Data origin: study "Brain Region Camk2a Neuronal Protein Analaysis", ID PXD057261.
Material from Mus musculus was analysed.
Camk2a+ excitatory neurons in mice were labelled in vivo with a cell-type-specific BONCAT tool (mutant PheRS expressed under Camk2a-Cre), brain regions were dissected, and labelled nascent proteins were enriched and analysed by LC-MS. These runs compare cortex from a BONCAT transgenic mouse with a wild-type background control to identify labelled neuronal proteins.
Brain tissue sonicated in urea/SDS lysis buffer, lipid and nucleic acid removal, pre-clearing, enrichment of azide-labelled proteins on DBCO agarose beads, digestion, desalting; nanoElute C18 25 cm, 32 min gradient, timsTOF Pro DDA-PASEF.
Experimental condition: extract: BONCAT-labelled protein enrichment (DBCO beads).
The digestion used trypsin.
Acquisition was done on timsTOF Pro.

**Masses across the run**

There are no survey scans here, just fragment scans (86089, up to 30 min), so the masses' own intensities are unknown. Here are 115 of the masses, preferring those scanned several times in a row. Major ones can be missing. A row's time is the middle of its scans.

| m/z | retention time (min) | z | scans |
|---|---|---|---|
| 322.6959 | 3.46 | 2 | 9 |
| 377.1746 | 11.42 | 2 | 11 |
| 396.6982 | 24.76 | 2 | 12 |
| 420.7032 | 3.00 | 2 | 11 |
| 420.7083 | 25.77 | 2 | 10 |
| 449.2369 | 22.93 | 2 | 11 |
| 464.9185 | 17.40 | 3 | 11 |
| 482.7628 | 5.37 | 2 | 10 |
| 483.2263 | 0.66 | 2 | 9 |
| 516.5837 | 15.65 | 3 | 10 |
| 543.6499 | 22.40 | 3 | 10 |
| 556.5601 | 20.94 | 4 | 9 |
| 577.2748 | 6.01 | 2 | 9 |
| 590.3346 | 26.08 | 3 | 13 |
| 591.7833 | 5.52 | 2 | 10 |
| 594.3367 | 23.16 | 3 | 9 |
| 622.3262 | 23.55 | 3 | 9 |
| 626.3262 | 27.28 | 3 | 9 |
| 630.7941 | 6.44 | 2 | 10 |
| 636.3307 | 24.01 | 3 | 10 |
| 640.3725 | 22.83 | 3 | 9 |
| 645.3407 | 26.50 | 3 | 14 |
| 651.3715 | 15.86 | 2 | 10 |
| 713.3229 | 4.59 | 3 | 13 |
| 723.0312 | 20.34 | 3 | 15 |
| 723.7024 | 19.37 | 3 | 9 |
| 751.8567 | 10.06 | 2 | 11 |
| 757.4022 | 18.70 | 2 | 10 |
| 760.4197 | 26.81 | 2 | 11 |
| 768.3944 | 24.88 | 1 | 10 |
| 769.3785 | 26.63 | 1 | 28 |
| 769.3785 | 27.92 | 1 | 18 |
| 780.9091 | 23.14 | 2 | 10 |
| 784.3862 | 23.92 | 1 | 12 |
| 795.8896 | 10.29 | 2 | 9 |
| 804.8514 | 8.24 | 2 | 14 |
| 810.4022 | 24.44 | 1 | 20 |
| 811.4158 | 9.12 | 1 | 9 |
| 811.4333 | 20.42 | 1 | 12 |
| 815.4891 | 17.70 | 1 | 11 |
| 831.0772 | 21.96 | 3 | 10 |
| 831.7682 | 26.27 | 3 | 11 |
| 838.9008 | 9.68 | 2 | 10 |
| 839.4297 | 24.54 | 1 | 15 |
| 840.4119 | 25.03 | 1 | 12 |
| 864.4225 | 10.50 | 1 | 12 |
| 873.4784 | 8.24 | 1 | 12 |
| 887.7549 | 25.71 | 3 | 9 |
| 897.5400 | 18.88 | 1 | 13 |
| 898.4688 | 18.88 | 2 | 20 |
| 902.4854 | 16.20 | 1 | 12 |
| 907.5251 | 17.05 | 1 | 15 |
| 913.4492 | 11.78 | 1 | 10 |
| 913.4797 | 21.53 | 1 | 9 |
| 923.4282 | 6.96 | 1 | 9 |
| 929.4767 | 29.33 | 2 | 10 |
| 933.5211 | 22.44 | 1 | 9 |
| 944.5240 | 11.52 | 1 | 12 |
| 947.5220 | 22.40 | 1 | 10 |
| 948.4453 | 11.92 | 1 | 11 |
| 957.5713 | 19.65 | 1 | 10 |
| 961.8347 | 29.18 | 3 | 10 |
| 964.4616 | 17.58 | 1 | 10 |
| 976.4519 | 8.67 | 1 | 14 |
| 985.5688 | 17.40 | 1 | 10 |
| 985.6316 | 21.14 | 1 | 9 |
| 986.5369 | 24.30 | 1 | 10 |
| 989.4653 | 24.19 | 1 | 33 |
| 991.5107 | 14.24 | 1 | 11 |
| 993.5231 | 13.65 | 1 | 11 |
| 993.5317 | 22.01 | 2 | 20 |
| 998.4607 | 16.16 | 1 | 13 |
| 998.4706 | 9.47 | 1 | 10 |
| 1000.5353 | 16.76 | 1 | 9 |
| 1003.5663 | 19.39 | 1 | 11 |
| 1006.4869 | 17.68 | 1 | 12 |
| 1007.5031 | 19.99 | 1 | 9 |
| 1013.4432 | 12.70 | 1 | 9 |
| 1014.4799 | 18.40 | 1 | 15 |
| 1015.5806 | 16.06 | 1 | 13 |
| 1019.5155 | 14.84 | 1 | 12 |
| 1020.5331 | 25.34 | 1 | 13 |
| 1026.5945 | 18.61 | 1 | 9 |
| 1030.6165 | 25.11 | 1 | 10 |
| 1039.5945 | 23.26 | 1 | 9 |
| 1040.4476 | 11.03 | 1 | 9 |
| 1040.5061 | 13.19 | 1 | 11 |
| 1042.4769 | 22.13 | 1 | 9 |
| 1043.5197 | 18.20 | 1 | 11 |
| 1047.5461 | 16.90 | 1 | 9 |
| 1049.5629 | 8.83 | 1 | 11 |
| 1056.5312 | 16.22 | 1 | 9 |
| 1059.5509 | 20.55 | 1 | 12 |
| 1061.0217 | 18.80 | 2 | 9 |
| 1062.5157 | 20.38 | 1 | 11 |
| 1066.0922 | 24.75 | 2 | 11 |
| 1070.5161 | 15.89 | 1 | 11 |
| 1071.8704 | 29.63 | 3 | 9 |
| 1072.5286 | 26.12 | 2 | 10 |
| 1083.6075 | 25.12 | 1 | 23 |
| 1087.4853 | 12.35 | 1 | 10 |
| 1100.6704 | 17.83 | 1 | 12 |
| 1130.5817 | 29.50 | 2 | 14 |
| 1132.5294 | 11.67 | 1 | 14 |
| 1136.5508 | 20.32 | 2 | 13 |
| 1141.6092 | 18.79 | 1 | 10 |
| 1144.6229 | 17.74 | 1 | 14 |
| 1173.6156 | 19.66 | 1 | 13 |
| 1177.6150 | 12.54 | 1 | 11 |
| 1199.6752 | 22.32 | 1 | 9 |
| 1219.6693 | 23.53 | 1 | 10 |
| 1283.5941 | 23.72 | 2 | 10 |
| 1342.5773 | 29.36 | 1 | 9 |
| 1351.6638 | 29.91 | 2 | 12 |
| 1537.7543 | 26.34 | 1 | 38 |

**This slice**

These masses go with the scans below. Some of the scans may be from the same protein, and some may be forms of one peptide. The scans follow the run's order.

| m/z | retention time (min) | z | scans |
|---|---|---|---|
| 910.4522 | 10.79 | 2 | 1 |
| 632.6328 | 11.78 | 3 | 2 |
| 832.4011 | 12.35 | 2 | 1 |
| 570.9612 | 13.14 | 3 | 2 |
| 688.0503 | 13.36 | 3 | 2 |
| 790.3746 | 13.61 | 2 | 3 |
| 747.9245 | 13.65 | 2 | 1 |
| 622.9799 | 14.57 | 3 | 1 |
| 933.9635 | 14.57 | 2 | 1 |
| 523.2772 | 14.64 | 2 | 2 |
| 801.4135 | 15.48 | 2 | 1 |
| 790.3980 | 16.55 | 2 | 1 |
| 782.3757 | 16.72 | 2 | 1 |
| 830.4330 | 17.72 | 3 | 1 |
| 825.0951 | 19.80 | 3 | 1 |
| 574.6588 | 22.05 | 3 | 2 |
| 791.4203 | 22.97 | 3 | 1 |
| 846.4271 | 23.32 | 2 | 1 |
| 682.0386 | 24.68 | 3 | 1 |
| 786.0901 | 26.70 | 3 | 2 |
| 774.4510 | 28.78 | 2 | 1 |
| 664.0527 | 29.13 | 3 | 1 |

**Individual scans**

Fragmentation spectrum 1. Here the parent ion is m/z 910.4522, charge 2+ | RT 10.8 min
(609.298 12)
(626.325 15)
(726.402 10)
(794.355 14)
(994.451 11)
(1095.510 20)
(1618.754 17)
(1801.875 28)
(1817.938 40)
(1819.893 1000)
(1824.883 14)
Shortlist:
  LAQQNAVTSLSEDC(+57.02)KR (90%)
Source protein: Protein-tyrosine kinase 2-beta (Ptk2b, Q9QVP9)
Peak labels: y6 794.355 | y8 994.451 | y9 1095.510 | b6 626.325 | y14-17 1618.754 | b6-17 609.298 | precursor 1819.893

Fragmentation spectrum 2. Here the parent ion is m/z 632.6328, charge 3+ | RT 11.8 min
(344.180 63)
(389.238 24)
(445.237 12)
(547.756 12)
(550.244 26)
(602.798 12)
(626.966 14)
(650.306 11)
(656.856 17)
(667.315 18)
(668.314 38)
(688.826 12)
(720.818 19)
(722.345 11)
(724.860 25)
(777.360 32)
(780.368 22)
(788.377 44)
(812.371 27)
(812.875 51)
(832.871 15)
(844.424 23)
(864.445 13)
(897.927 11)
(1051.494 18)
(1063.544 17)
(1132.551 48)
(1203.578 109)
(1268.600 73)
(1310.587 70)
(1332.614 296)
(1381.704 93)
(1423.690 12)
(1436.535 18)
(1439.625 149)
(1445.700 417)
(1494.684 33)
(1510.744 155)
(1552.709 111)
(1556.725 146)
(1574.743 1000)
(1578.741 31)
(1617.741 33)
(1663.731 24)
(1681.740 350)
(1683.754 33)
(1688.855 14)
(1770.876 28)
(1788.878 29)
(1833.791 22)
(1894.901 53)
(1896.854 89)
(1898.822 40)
Shortlist:
  TLEIEAC(+57.02)RGM(+31.99)NEALEK (35%)
Source protein: Neurofilament light polypeptide (Nefl, P08551), if the peptide is right
Peak labels: y3 389.238 | y11 1310.587 | y12 1439.625 | y13 1552.709 | y14 1681.740 | y15^2+ 897.927 | b3 344.180 | y14-18 1663.731 | y14-17^2+ 832.871 | precursor-17^3+ 626.966

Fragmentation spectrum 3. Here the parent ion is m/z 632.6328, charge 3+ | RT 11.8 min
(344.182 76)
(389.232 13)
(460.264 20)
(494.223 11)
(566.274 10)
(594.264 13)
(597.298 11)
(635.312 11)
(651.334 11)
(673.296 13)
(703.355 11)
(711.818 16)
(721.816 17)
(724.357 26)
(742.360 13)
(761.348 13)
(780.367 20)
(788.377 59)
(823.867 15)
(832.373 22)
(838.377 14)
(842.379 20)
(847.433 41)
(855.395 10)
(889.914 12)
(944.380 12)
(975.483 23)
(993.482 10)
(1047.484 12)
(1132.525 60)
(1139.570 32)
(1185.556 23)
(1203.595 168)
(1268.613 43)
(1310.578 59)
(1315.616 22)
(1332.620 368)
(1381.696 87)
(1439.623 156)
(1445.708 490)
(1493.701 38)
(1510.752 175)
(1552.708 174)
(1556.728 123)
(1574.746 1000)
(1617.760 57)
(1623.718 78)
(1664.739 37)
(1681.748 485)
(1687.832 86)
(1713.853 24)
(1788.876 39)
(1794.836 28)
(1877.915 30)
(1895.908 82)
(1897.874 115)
Shortlist:
  TLEIEAC(+57.02)RGM(+31.99)NEALEK (35%)
Source protein: Neurofilament light polypeptide (Nefl, P08551), if the peptide is right
Peak labels: y6 703.355 | y11 1310.578 | y12 1439.623 | y13 1552.708 | y14 1681.748 | y15 1794.836 | b3 344.182 | y14-17 1664.739 | y14-18^2+ 832.373

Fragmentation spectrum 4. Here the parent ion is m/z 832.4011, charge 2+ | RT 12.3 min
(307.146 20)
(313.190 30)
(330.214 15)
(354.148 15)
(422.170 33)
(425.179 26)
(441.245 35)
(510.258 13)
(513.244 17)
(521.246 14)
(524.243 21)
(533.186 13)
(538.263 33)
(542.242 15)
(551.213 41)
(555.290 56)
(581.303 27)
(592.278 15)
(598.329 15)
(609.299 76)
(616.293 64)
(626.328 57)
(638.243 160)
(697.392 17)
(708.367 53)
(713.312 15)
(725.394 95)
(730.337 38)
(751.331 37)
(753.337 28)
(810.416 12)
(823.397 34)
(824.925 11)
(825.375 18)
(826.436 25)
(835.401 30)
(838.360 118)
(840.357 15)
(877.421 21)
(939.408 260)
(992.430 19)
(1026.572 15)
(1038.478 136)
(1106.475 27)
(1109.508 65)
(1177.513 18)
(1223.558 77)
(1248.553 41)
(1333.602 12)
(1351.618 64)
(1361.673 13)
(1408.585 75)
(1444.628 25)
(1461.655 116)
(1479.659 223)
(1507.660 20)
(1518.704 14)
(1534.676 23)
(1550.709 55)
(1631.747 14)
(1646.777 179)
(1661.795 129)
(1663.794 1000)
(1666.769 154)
Against scan 1, the neutral mass is about 156.10 Da lighter. Shared peaks include that scan's b6. Shifted by that mass: scan 1's y6 to 638.243 (y5 here), y8 to 838.360 (y7 here), y9 to 939.408 (y8 here).
Shortlist:
  LAQQNAVTSLSEDC(+57.02)K (99%)
Source protein: Protein-tyrosine kinase 2-beta (Ptk2b, Q9QVP9)
Peak labels: y2 307.146 | y3 422.170 | y4 551.213 | y5 638.243 | y6 751.331 | y7 838.360 | y8 939.408 | y9 1038.478 | y10 1109.508 | y11 1223.558 | y12 1351.618 | y13 1479.659 | y14 1550.709 | b3 313.190 | b4 441.245 | b5 555.290 | b6 626.328 | b7 725.394 | b8 826.436 | b10 1026.572 | y12-18 1333.602 | y13-18 1461.655 | b5-17 538.263 | b6-17 609.299 | b7-17 708.367 | a6 598.329 | precursor-18^2+ 823.397 | precursor 1663.794
Likely co-fragmented peptide: GTVC(+57.02)AANDFNPDADAK [z=2] - y6 616.293 | y7 730.337 | y9 992.430 | y10 1106.475 | y11 1177.513 | y12 1248.553 | y13 1408.585

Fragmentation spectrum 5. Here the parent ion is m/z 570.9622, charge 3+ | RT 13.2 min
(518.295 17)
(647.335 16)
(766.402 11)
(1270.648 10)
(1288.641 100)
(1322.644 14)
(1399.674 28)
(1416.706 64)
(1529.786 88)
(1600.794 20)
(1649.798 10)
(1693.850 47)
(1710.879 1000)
Shortlist: unknown

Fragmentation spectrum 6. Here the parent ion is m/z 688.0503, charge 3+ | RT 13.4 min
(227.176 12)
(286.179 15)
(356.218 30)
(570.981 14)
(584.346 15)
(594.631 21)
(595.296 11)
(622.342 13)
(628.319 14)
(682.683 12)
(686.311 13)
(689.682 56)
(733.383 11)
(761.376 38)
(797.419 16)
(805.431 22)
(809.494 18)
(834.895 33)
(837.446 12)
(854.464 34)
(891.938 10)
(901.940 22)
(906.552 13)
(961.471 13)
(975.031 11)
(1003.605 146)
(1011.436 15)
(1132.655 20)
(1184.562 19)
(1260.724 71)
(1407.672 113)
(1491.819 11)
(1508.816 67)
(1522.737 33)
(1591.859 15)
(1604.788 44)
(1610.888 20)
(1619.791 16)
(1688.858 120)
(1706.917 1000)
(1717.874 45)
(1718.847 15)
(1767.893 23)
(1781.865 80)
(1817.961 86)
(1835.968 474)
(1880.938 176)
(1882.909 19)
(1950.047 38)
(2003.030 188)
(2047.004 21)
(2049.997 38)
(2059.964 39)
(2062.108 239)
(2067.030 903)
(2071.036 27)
Shortlist:
  ILEPTTFQEPPPKPSRPK (99%)
Source protein: Protein-tyrosine kinase 2-beta (Ptk2b, Q9QVP9)
Peak labels: y5 584.346 | y7 809.494 | y8 906.552 | y9 1003.605 | y10 1132.655 | y11 1260.724 | y13 1508.816 | y14^2+ 805.431 | y15 1706.917 | y16 1835.968 | y17^2+ 975.031 | b2 227.176 | b3 356.218 | y11-17^2+ 622.342 | y13-17 1491.819 | y14-18 1591.859 | y16-18 1817.961

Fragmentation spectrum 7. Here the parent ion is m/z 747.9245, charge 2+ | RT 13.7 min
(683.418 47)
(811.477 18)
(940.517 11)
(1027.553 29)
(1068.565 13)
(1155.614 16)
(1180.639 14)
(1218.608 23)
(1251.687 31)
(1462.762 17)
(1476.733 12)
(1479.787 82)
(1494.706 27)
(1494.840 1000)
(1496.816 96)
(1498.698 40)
Shortlist:
  YRPPPQTNLLAPK (60%)
Source protein: Protein-tyrosine kinase 2-beta (Ptk2b, Q9QVP9), if the peptide is right
Peak labels: b10 1180.639 | b11 1251.687 | precursor 1494.840

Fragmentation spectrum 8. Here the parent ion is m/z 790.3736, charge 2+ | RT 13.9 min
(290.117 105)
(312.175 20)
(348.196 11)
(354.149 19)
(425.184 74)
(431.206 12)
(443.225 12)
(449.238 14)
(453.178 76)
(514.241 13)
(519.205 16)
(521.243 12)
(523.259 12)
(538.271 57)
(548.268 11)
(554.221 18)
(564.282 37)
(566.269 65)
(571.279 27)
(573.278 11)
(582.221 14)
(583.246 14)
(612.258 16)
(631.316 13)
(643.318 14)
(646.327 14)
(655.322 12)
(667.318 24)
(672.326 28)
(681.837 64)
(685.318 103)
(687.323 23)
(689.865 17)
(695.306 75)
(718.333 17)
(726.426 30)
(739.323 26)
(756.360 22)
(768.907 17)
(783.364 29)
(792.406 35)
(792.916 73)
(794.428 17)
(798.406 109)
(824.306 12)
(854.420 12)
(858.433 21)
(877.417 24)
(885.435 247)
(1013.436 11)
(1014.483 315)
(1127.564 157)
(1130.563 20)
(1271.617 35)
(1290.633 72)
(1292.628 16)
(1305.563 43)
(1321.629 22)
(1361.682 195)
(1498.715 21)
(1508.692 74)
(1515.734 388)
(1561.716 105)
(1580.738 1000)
Shortlist:
  AM(+15.99)AYLESINC(+57.02)VHR (99%)
Source protein: Protein-tyrosine kinase 2-beta (Ptk2b, Q9QVP9)
Peak labels: y2 312.175 | y4 571.279 | y5 685.318 | y6 798.406 | y7 885.435 | y7^2+ 443.225 | y8 1014.483 | y9 1127.564 | y9^2+ 564.282 | y10 1290.633 | y11 1361.682 | y12 1508.692 | b3 290.117 | b4 453.178 | b5 566.269 | b6 695.306 | y11-18^2+ 672.326 | b8-18 877.417 | a4 425.184 | a5 538.271

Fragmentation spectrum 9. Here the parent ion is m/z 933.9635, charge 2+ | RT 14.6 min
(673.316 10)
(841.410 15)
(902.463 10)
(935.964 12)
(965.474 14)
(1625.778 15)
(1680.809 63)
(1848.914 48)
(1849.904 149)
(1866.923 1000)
Shortlist:
  QLTSQDTKPTC(+57.02)LAEFK (60%)
Source protein: Protein-tyrosine kinase 2-beta (Ptk2b, Q9QVP9), if the peptide is right
Peak labels: y8 965.474 | y14 1625.778 | b6 673.316 | b8 902.463 | precursor 1866.923

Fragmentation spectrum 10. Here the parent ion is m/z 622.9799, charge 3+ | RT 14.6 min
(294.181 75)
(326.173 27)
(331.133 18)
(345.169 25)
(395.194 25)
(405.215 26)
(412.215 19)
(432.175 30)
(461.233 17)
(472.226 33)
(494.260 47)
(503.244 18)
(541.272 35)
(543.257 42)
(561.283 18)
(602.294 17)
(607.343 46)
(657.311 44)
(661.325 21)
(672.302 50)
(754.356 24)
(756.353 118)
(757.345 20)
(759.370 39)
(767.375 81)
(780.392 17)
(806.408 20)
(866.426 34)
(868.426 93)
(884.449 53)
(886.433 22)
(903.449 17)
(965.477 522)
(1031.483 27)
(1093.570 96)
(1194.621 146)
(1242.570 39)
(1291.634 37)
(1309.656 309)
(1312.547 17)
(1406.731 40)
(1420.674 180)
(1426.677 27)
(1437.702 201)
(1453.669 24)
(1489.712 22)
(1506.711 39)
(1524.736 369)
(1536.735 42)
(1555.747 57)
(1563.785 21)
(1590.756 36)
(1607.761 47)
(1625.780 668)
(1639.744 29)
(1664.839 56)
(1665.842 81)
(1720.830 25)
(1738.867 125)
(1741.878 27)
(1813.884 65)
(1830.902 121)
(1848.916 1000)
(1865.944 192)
Shortlist:
  QLTSQDTKPTC(+57.02)LAEFK (99%)
Source protein: Protein-tyrosine kinase 2-beta (Ptk2b, Q9QVP9)
Peak labels: y2 294.181 | y4 494.260 | y5 607.343 | y6 767.375 | y7 868.426 | y8 965.477 | y9 1093.570 | y10 1194.621 | y11 1309.656 | y12 1437.702 | y13 1524.736 | y14 1625.780 | y15 1738.867 | b15 1720.830 | y3-18 405.215 | y11-18 1291.634 | y12-17 1420.674 | y13-18 1506.711 | y13-17^2+ 754.356 | y14-18 1607.761 | b3-17 326.173 | b4-18 412.215 | b7-18 756.353 | b8-18 884.449 | b11-18 1242.570 | b14-18 1555.747 | int(TSQD) 432.175 | int(PTC(+57.02)LA) 543.257 | int(PTC(+57.02)LAE) 672.302

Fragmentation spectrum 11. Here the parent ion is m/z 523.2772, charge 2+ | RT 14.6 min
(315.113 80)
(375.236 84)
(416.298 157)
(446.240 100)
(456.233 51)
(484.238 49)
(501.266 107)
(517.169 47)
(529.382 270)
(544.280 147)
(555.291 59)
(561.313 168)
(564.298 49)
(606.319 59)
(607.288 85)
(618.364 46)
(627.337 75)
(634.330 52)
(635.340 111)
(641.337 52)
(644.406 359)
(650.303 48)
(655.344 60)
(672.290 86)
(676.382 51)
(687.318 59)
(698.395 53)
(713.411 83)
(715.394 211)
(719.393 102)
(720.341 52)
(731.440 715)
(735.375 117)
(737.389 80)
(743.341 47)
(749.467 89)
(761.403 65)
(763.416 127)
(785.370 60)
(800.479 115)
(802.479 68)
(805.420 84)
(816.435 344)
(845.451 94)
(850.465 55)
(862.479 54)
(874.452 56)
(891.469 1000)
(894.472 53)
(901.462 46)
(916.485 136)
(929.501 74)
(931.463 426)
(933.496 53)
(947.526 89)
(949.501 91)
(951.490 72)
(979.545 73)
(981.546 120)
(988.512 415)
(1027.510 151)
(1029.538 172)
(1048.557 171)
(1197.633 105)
Shortlist:
  GPC(+57.02)SDILKR (99%)
Source protein: cAMP-dependent protein kinase type I-alpha regulatory subunit (Prkar1a, Q9DBC7)
Peak labels: y3 416.298 | y4 529.382 | y5 644.406 | y6 731.440 | y7 891.469 | y7^2+ 446.240 | y8 988.512 | b3 315.113 | b5 517.169 | b7 743.341 | y7-17 874.452

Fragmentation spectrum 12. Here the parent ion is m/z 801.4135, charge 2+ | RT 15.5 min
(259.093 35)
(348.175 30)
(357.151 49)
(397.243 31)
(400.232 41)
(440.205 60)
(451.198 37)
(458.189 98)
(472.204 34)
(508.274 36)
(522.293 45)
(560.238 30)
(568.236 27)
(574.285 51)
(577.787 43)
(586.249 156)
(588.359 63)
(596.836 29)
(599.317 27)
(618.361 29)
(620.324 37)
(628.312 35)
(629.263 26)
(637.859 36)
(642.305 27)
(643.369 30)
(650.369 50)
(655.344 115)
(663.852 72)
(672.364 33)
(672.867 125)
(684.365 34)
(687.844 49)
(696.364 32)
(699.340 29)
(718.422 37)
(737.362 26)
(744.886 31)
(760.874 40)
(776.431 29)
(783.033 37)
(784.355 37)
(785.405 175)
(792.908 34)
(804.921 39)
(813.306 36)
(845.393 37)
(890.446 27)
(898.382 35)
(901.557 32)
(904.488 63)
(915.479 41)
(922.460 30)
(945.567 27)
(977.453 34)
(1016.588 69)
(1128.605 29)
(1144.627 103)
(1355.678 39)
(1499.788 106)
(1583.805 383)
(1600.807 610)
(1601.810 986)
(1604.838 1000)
Shortlist:
  EEAQQLWEAEKIK (90%)
Source protein: Protein-tyrosine kinase 2-beta (Ptk2b, Q9QVP9)
Peak labels: y8 1016.588 | y9 1144.627 | y11^2+ 672.364 | b2 259.093 | b4 458.189 | b5 586.249 | b6 699.340 | y11-17^2+ 663.852 | b5-18 568.236 | precursor-17^2+ 792.908 | precursor 1601.810

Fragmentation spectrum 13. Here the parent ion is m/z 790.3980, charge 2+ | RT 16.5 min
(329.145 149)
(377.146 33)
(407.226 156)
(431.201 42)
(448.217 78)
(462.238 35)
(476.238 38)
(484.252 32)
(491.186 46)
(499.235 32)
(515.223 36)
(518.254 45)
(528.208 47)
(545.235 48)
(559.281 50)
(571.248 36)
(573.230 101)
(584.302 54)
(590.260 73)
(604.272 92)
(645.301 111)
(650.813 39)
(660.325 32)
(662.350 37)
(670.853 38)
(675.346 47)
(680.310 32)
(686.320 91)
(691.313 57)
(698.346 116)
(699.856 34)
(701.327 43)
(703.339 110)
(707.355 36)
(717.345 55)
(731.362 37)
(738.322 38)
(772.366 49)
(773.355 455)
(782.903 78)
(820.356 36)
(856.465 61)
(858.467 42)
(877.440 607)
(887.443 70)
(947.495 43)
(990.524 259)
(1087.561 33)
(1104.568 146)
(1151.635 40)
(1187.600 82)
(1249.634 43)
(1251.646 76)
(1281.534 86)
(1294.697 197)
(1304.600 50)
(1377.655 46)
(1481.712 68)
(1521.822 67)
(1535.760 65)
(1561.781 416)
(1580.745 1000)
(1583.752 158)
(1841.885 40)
Shortlist:
  VNDFNLSPGTQPYK (90%)
Source protein: Eukaryotic translation initiation factor 2A (Eif2a, Q8BJW6)
Peak labels: y3 407.226 | y8 877.440 | y9 990.524 | y10 1104.568 | y11 1251.646 | b3 329.145 | b5 590.260 | b6 703.339 | y6-18 675.346 | b5-17 573.230 | b6-17 686.320 | b7-18 772.366 | int(NDF) 377.146 | int(NDFN) 491.186

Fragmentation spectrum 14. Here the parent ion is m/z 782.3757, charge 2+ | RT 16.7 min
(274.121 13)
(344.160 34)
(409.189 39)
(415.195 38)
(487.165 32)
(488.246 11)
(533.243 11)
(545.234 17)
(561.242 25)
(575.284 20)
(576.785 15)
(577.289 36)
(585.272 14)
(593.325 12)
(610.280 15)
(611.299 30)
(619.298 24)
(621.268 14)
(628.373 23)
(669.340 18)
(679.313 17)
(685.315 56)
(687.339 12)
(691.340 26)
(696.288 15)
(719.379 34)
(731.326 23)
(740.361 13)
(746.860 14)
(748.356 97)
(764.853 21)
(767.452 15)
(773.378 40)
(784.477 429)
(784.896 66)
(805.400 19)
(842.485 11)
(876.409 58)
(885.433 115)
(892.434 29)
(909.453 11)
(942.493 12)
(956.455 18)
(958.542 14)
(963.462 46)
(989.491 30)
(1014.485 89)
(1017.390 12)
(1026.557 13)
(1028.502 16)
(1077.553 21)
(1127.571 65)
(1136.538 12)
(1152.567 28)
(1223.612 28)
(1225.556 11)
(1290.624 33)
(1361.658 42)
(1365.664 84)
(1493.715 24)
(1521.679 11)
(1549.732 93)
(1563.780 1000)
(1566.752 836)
Compared with scan 8, this peptide measures about 16.00 Da lighter. Recurring here: that scan's y5, y7, y8, y9, y10 and y11. Shifted by that mass: scan 8's b3 to 274.121, b6 to 679.313.
Shortlist:
  AMAYLESINC(+57.02)VHR (90%)
Source protein: Protein-tyrosine kinase 2-beta (Ptk2b, Q9QVP9)
Peak labels: y5 685.315 | y7 885.433 | y8 1014.485 | y9 1127.571 | y10 1290.624 | y11 1361.658 | y12^2+ 746.860 | b3 274.121 | b6 679.313 | precursor-18^2+ 773.378

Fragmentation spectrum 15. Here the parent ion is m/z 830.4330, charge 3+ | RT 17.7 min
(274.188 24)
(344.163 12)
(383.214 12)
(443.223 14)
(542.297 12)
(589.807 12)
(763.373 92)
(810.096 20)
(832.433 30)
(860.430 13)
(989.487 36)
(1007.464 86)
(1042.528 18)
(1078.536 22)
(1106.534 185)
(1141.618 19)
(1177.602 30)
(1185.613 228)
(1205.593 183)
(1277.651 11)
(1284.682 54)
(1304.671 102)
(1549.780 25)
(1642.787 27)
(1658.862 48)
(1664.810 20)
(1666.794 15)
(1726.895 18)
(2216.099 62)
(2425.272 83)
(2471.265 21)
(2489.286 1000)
Shortlist:
  RPEGPPEPM(+15.99)VVVPVDVEKEDVR (90%)
Source protein: Protein-tyrosine kinase 2-beta (Ptk2b, Q9QVP9)
Peak labels: y2 274.188 | y8 989.487 | y10 1185.613 | y11 1284.682 | y15 1726.895 | b7 763.373 | b8 860.430 | b9 1007.464 | b10 1106.534 | b11 1205.593 | b12 1304.671 | b20 2216.099 | b19-17^2+ 1042.528 | a8 832.433 | a10 1078.536 | a11 1177.602 | precursor 2489.286 | int(PM(+15.99)V) 344.163

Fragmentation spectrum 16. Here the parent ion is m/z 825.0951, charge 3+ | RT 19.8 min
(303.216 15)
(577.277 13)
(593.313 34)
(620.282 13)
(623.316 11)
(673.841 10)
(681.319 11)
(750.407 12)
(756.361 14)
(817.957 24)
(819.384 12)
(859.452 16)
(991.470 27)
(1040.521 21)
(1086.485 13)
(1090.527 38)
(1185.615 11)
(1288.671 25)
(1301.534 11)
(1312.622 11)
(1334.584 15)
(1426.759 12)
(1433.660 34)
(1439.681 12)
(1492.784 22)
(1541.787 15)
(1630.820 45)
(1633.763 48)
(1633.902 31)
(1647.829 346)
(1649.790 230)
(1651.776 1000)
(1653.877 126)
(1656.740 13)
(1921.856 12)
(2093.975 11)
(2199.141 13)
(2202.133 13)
Compared with scan 15, this peptide measures about 16.01 Da lighter. Shared peaks include that scan's y10. Shifted by that mass: scan 15's b9 to 991.470, b10 to 1090.527, b12 to 1288.671.
Shortlist:
  RPEGPPEPMVVVPVDVEKEDVR (60%)
Source protein: Protein-tyrosine kinase 2-beta (Ptk2b, Q9QVP9), if the peptide is right
Peak labels: y10 1185.615 | y10^2+ 593.313 | b9 991.470 | b10 1090.527 | b12 1288.671 | y20-18 2202.133

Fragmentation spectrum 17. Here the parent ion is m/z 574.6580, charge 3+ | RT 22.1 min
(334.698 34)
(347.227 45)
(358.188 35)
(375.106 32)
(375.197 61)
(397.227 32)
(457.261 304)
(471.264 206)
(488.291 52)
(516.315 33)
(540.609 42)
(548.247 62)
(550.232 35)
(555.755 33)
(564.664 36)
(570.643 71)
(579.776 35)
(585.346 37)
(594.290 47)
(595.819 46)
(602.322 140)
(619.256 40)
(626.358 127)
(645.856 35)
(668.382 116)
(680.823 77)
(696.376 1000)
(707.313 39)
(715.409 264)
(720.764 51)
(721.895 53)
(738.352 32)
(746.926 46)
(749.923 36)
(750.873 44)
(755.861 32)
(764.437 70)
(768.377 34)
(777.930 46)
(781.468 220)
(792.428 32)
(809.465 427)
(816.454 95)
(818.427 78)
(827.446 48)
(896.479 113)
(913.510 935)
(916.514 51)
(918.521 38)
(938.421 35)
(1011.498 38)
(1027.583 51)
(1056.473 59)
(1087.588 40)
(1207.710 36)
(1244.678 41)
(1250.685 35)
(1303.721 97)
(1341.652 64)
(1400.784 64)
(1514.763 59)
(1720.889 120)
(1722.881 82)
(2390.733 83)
Shortlist:
  RNSLPQIPTLNLEAR (99%)
Source protein: Protein-tyrosine kinase 2-beta (Ptk2b, Q9QVP9)
Peak labels: y3 375.197 | y4 488.291 | y5 602.322 | y6 715.409 | y7 816.454 | y8 913.510 | y8^2+ 457.261 | y11^2+ 626.358 | b3 358.188 | b4 471.264 | b6 696.376 | b7 809.465 | y8-17 896.479 | b7-17 792.428 | a6 668.382 | a7 781.468

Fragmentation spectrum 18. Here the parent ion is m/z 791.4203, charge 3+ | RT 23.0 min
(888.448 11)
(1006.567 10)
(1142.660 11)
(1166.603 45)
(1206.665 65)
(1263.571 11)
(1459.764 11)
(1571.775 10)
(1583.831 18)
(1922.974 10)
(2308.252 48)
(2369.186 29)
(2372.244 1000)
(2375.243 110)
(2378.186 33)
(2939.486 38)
Shortlist:
  GDRLPKPELC(+57.02)PPVLYTLM(+15.99)TR (60%)
Source protein: Protein-tyrosine kinase 2-beta (Ptk2b, Q9QVP9), if the peptide is right
Peak labels: y10 1206.665 | b9 1006.567 | b10 1166.603 | b13 1459.764 | y10-64 1142.660 | precursor 2372.244

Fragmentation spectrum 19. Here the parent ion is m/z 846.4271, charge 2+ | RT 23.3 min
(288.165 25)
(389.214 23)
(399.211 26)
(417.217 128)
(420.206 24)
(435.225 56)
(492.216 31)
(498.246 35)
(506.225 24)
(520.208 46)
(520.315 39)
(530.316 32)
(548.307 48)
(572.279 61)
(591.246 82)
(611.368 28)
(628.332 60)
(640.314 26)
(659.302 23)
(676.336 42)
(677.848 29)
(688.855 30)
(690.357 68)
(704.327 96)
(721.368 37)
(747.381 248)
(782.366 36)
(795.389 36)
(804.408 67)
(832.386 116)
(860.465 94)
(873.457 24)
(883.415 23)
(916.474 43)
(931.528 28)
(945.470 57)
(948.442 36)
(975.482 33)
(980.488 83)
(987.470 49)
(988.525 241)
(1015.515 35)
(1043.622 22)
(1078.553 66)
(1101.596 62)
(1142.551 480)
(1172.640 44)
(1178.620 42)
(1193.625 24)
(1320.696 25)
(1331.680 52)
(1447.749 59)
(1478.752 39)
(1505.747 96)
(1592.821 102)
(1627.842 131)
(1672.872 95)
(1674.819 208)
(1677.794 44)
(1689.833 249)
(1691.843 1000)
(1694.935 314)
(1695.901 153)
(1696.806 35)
Shortlist:
  VSEGM(+15.99)ALQLGC(+57.02)LELR (99%)
Source protein: Protein-tyrosine kinase 2-beta (Ptk2b, Q9QVP9)
Peak labels: y5 690.357 | y6 747.381 | y7 860.465 | y8 988.525 | y9 1101.596 | y10 1172.640 | y12^2+ 688.855 | y13 1505.747 | b5 520.208 | b6 591.246 | b7 704.327 | b8 832.386 | b9 945.470 | a7 676.336 | precursor 1691.843

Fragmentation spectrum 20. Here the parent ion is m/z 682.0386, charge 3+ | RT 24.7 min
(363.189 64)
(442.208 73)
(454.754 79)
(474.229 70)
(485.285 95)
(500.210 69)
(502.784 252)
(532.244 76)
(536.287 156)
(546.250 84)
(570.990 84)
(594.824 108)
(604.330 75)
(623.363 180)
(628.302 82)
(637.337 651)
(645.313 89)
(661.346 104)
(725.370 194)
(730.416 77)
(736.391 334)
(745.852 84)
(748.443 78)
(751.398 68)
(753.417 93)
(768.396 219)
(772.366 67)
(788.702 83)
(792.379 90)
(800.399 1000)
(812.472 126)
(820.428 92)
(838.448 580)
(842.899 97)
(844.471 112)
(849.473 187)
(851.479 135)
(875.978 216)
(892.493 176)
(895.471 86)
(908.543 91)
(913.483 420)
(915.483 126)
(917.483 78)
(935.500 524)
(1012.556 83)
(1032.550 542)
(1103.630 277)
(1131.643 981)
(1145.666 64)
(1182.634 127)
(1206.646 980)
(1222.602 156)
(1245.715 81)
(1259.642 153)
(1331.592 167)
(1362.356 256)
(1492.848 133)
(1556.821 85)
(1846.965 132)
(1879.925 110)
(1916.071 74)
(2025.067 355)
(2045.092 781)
Shortlist:
  LPKPELC(+57.02)PPVLYTLM(+15.99)TR (90%)
  LPKPEC(+57.02)LPPVLYTLM(+15.99)TR (5%)
Source protein: Protein-tyrosine kinase 2-beta (Ptk2b, Q9QVP9)
Peak labels (best match): y4 536.287 | y5 637.337 | y6 800.399 | y7 913.483 | y8 1012.556 | y10 1206.646 | y15^2+ 917.483 | b7 838.448 | b8 935.500 | b9 1032.550 | b10 1131.643 | y7-18 895.471 | y10-18^2+ 594.824 | b7-18 820.428 | b15-18^2+ 875.978 | a10 1103.630 | int(PKPELC(+57.02)) 725.370

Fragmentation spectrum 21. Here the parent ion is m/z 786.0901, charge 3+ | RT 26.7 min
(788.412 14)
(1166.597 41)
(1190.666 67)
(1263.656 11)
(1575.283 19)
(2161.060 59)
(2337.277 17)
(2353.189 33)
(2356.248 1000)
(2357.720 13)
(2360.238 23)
Shortlist:
  GDRLPKPELC(+57.02)PPVLYTLMTR (60%)
Source protein: Protein-tyrosine kinase 2-beta (Ptk2b, Q9QVP9), if the peptide is right
Peak labels: y10 1190.666 | b10 1166.597 | b11 1263.656 | y13-17^2+ 788.412 | precursor 2356.248

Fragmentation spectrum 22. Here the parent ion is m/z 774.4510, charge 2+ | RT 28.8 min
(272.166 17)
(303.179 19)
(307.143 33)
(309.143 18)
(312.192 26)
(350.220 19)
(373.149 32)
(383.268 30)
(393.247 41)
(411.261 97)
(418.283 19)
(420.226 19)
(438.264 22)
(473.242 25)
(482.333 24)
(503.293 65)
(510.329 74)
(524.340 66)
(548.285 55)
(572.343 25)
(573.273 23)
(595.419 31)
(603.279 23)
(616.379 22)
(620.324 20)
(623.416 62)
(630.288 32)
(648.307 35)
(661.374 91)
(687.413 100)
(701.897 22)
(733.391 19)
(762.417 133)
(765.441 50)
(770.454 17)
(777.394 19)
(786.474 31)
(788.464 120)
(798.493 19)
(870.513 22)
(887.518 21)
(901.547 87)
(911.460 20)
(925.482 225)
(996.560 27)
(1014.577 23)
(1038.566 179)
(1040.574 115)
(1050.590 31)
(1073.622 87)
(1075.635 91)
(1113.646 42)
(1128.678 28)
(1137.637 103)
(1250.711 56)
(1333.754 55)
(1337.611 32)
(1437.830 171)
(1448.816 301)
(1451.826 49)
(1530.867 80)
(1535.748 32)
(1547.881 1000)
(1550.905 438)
Shortlist:
  VPTLVLYTLQIC(+57.02)K (99%)
Source protein: Protein-tyrosine kinase 2-beta (Ptk2b, Q9QVP9)
Peak labels: y2 307.143 | y3 420.226 | y4 548.285 | y5 661.374 | y6 762.417 | y7 925.482 | y8 1038.566 | y9 1137.637 | y10 1250.711 | y12 1448.816 | b4 411.261 | b5 510.329 | b6 623.416 | b7 786.474 | b8 887.518 | b10 1128.678 | y11-18 1333.754 | b4-18 393.247 | a4 383.268 | a5 482.333 | a6 595.419 | precursor-18^2+ 765.441 | precursor 1547.881 | int(PTL) 312.192
Likely co-fragmented peptide: EAVSNFLTALSLQR [z=2] - y2 303.179 | y4 503.293 | y5 616.379 | y6 687.413 | y7 788.464 | y8 901.547

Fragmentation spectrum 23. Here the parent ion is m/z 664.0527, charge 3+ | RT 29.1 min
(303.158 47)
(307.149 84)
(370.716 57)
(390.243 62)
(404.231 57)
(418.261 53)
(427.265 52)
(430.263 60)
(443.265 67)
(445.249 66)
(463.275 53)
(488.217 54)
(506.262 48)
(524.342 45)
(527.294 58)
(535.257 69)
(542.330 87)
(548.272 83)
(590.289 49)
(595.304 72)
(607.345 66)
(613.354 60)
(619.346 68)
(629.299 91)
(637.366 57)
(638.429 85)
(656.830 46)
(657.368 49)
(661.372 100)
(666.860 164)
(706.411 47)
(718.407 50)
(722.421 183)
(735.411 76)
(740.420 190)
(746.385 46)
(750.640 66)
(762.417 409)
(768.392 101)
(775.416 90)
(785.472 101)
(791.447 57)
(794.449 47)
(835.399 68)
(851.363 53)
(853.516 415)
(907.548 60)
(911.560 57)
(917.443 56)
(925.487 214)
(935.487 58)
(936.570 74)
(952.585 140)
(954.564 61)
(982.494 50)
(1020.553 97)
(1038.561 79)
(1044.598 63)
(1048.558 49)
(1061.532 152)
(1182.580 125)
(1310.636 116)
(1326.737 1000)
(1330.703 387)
Compared with scan 22, this peptide measures about 442.25 Da heavier. The peaks in common include that scan's y2, y5, y6, y7 and y8. Shifted by that mass: scan 22's b4 to 853.516 (b8 here), b5 to 952.585 (b9 here).
Shortlist:
  NSLKVPTLVLYTLQIC(+57.02)K (99%)
Source protein: Protein-tyrosine kinase 2-beta (Ptk2b, Q9QVP9)
Peak labels: y2 307.149 | y5 661.372 | y6 762.417 | y7 925.487 | y8 1038.561 | b4 443.265 | b5 542.330 | b7 740.420 | b7^2+ 370.716 | b8 853.516 | b8^2+ 427.265 | b9 952.585 | y8-18 1020.553 | b7-18 722.421 | b8-18^2+ 418.261 | b10-18^2+ 524.342 | int(YTLQ) 506.262

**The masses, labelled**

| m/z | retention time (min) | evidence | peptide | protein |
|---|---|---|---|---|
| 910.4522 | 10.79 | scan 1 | LAQQNAVTSLSEDC(+57.02)KR | Ptk2b |
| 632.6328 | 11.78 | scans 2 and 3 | TLEIEAC(+57.02)RGM(+31.99)NEALEK (only a guess) | Nefl, if the peptide is right |
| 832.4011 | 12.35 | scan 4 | LAQQNAVTSLSEDC(+57.02)K | Ptk2b |
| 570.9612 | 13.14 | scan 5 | unlabelled | - |
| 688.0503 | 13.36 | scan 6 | ILEPTTFQEPPPKPSRPK | Ptk2b |
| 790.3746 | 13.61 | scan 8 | AM(+15.99)AYLESINC(+57.02)VHR | Ptk2b |
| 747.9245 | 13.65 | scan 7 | YRPPPQTNLLAPK (uncertain) | Ptk2b, if the peptide is right |
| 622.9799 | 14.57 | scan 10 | QLTSQDTKPTC(+57.02)LAEFK | Ptk2b |
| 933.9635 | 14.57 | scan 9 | QLTSQDTKPTC(+57.02)LAEFK (uncertain) | Ptk2b, if the peptide is right |
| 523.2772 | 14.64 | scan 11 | GPC(+57.02)SDILKR | Prkar1a |
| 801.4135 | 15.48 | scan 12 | EEAQQLWEAEKIK | Ptk2b |
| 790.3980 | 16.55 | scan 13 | VNDFNLSPGTQPYK | Eif2a |
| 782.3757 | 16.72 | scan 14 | AMAYLESINC(+57.02)VHR | Ptk2b |
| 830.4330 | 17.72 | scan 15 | RPEGPPEPM(+15.99)VVVPVDVEKEDVR | Ptk2b |
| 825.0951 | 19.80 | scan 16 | RPEGPPEPMVVVPVDVEKEDVR (uncertain) | Ptk2b, if the peptide is right |
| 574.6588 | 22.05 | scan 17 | RNSLPQIPTLNLEAR | Ptk2b |
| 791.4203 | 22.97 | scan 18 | GDRLPKPELC(+57.02)PPVLYTLM(+15.99)TR (uncertain) | Ptk2b, if the peptide is right |
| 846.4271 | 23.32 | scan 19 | VSEGM(+15.99)ALQLGC(+57.02)LELR | Ptk2b |
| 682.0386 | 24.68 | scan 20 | LPKPELC(+57.02)PPVLYTLM(+15.99)TR | Ptk2b |
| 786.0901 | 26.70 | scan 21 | GDRLPKPELC(+57.02)PPVLYTLMTR (uncertain) | Ptk2b, if the peptide is right |
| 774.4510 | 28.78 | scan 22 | VPTLVLYTLQIC(+57.02)K | Ptk2b |
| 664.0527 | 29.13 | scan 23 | NSLKVPTLVLYTLQIC(+57.02)K | Ptk2b |

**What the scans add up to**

- Scans 1, 4, 6, 8, 10, 12, 14, 15, 17, 19, 20, 22 and 23: 12 peptides of Protein-tyrosine kinase 2-beta (Ptk2b, Q9QVP9). These scans cover residues 18-39, 170-184, 288-303, 373-387, 519-548, 644-660, 704-721, 791-803 and 959-974 of its 1009 residues. Scans 7, 9, 16, 18 and 21 may belong here too.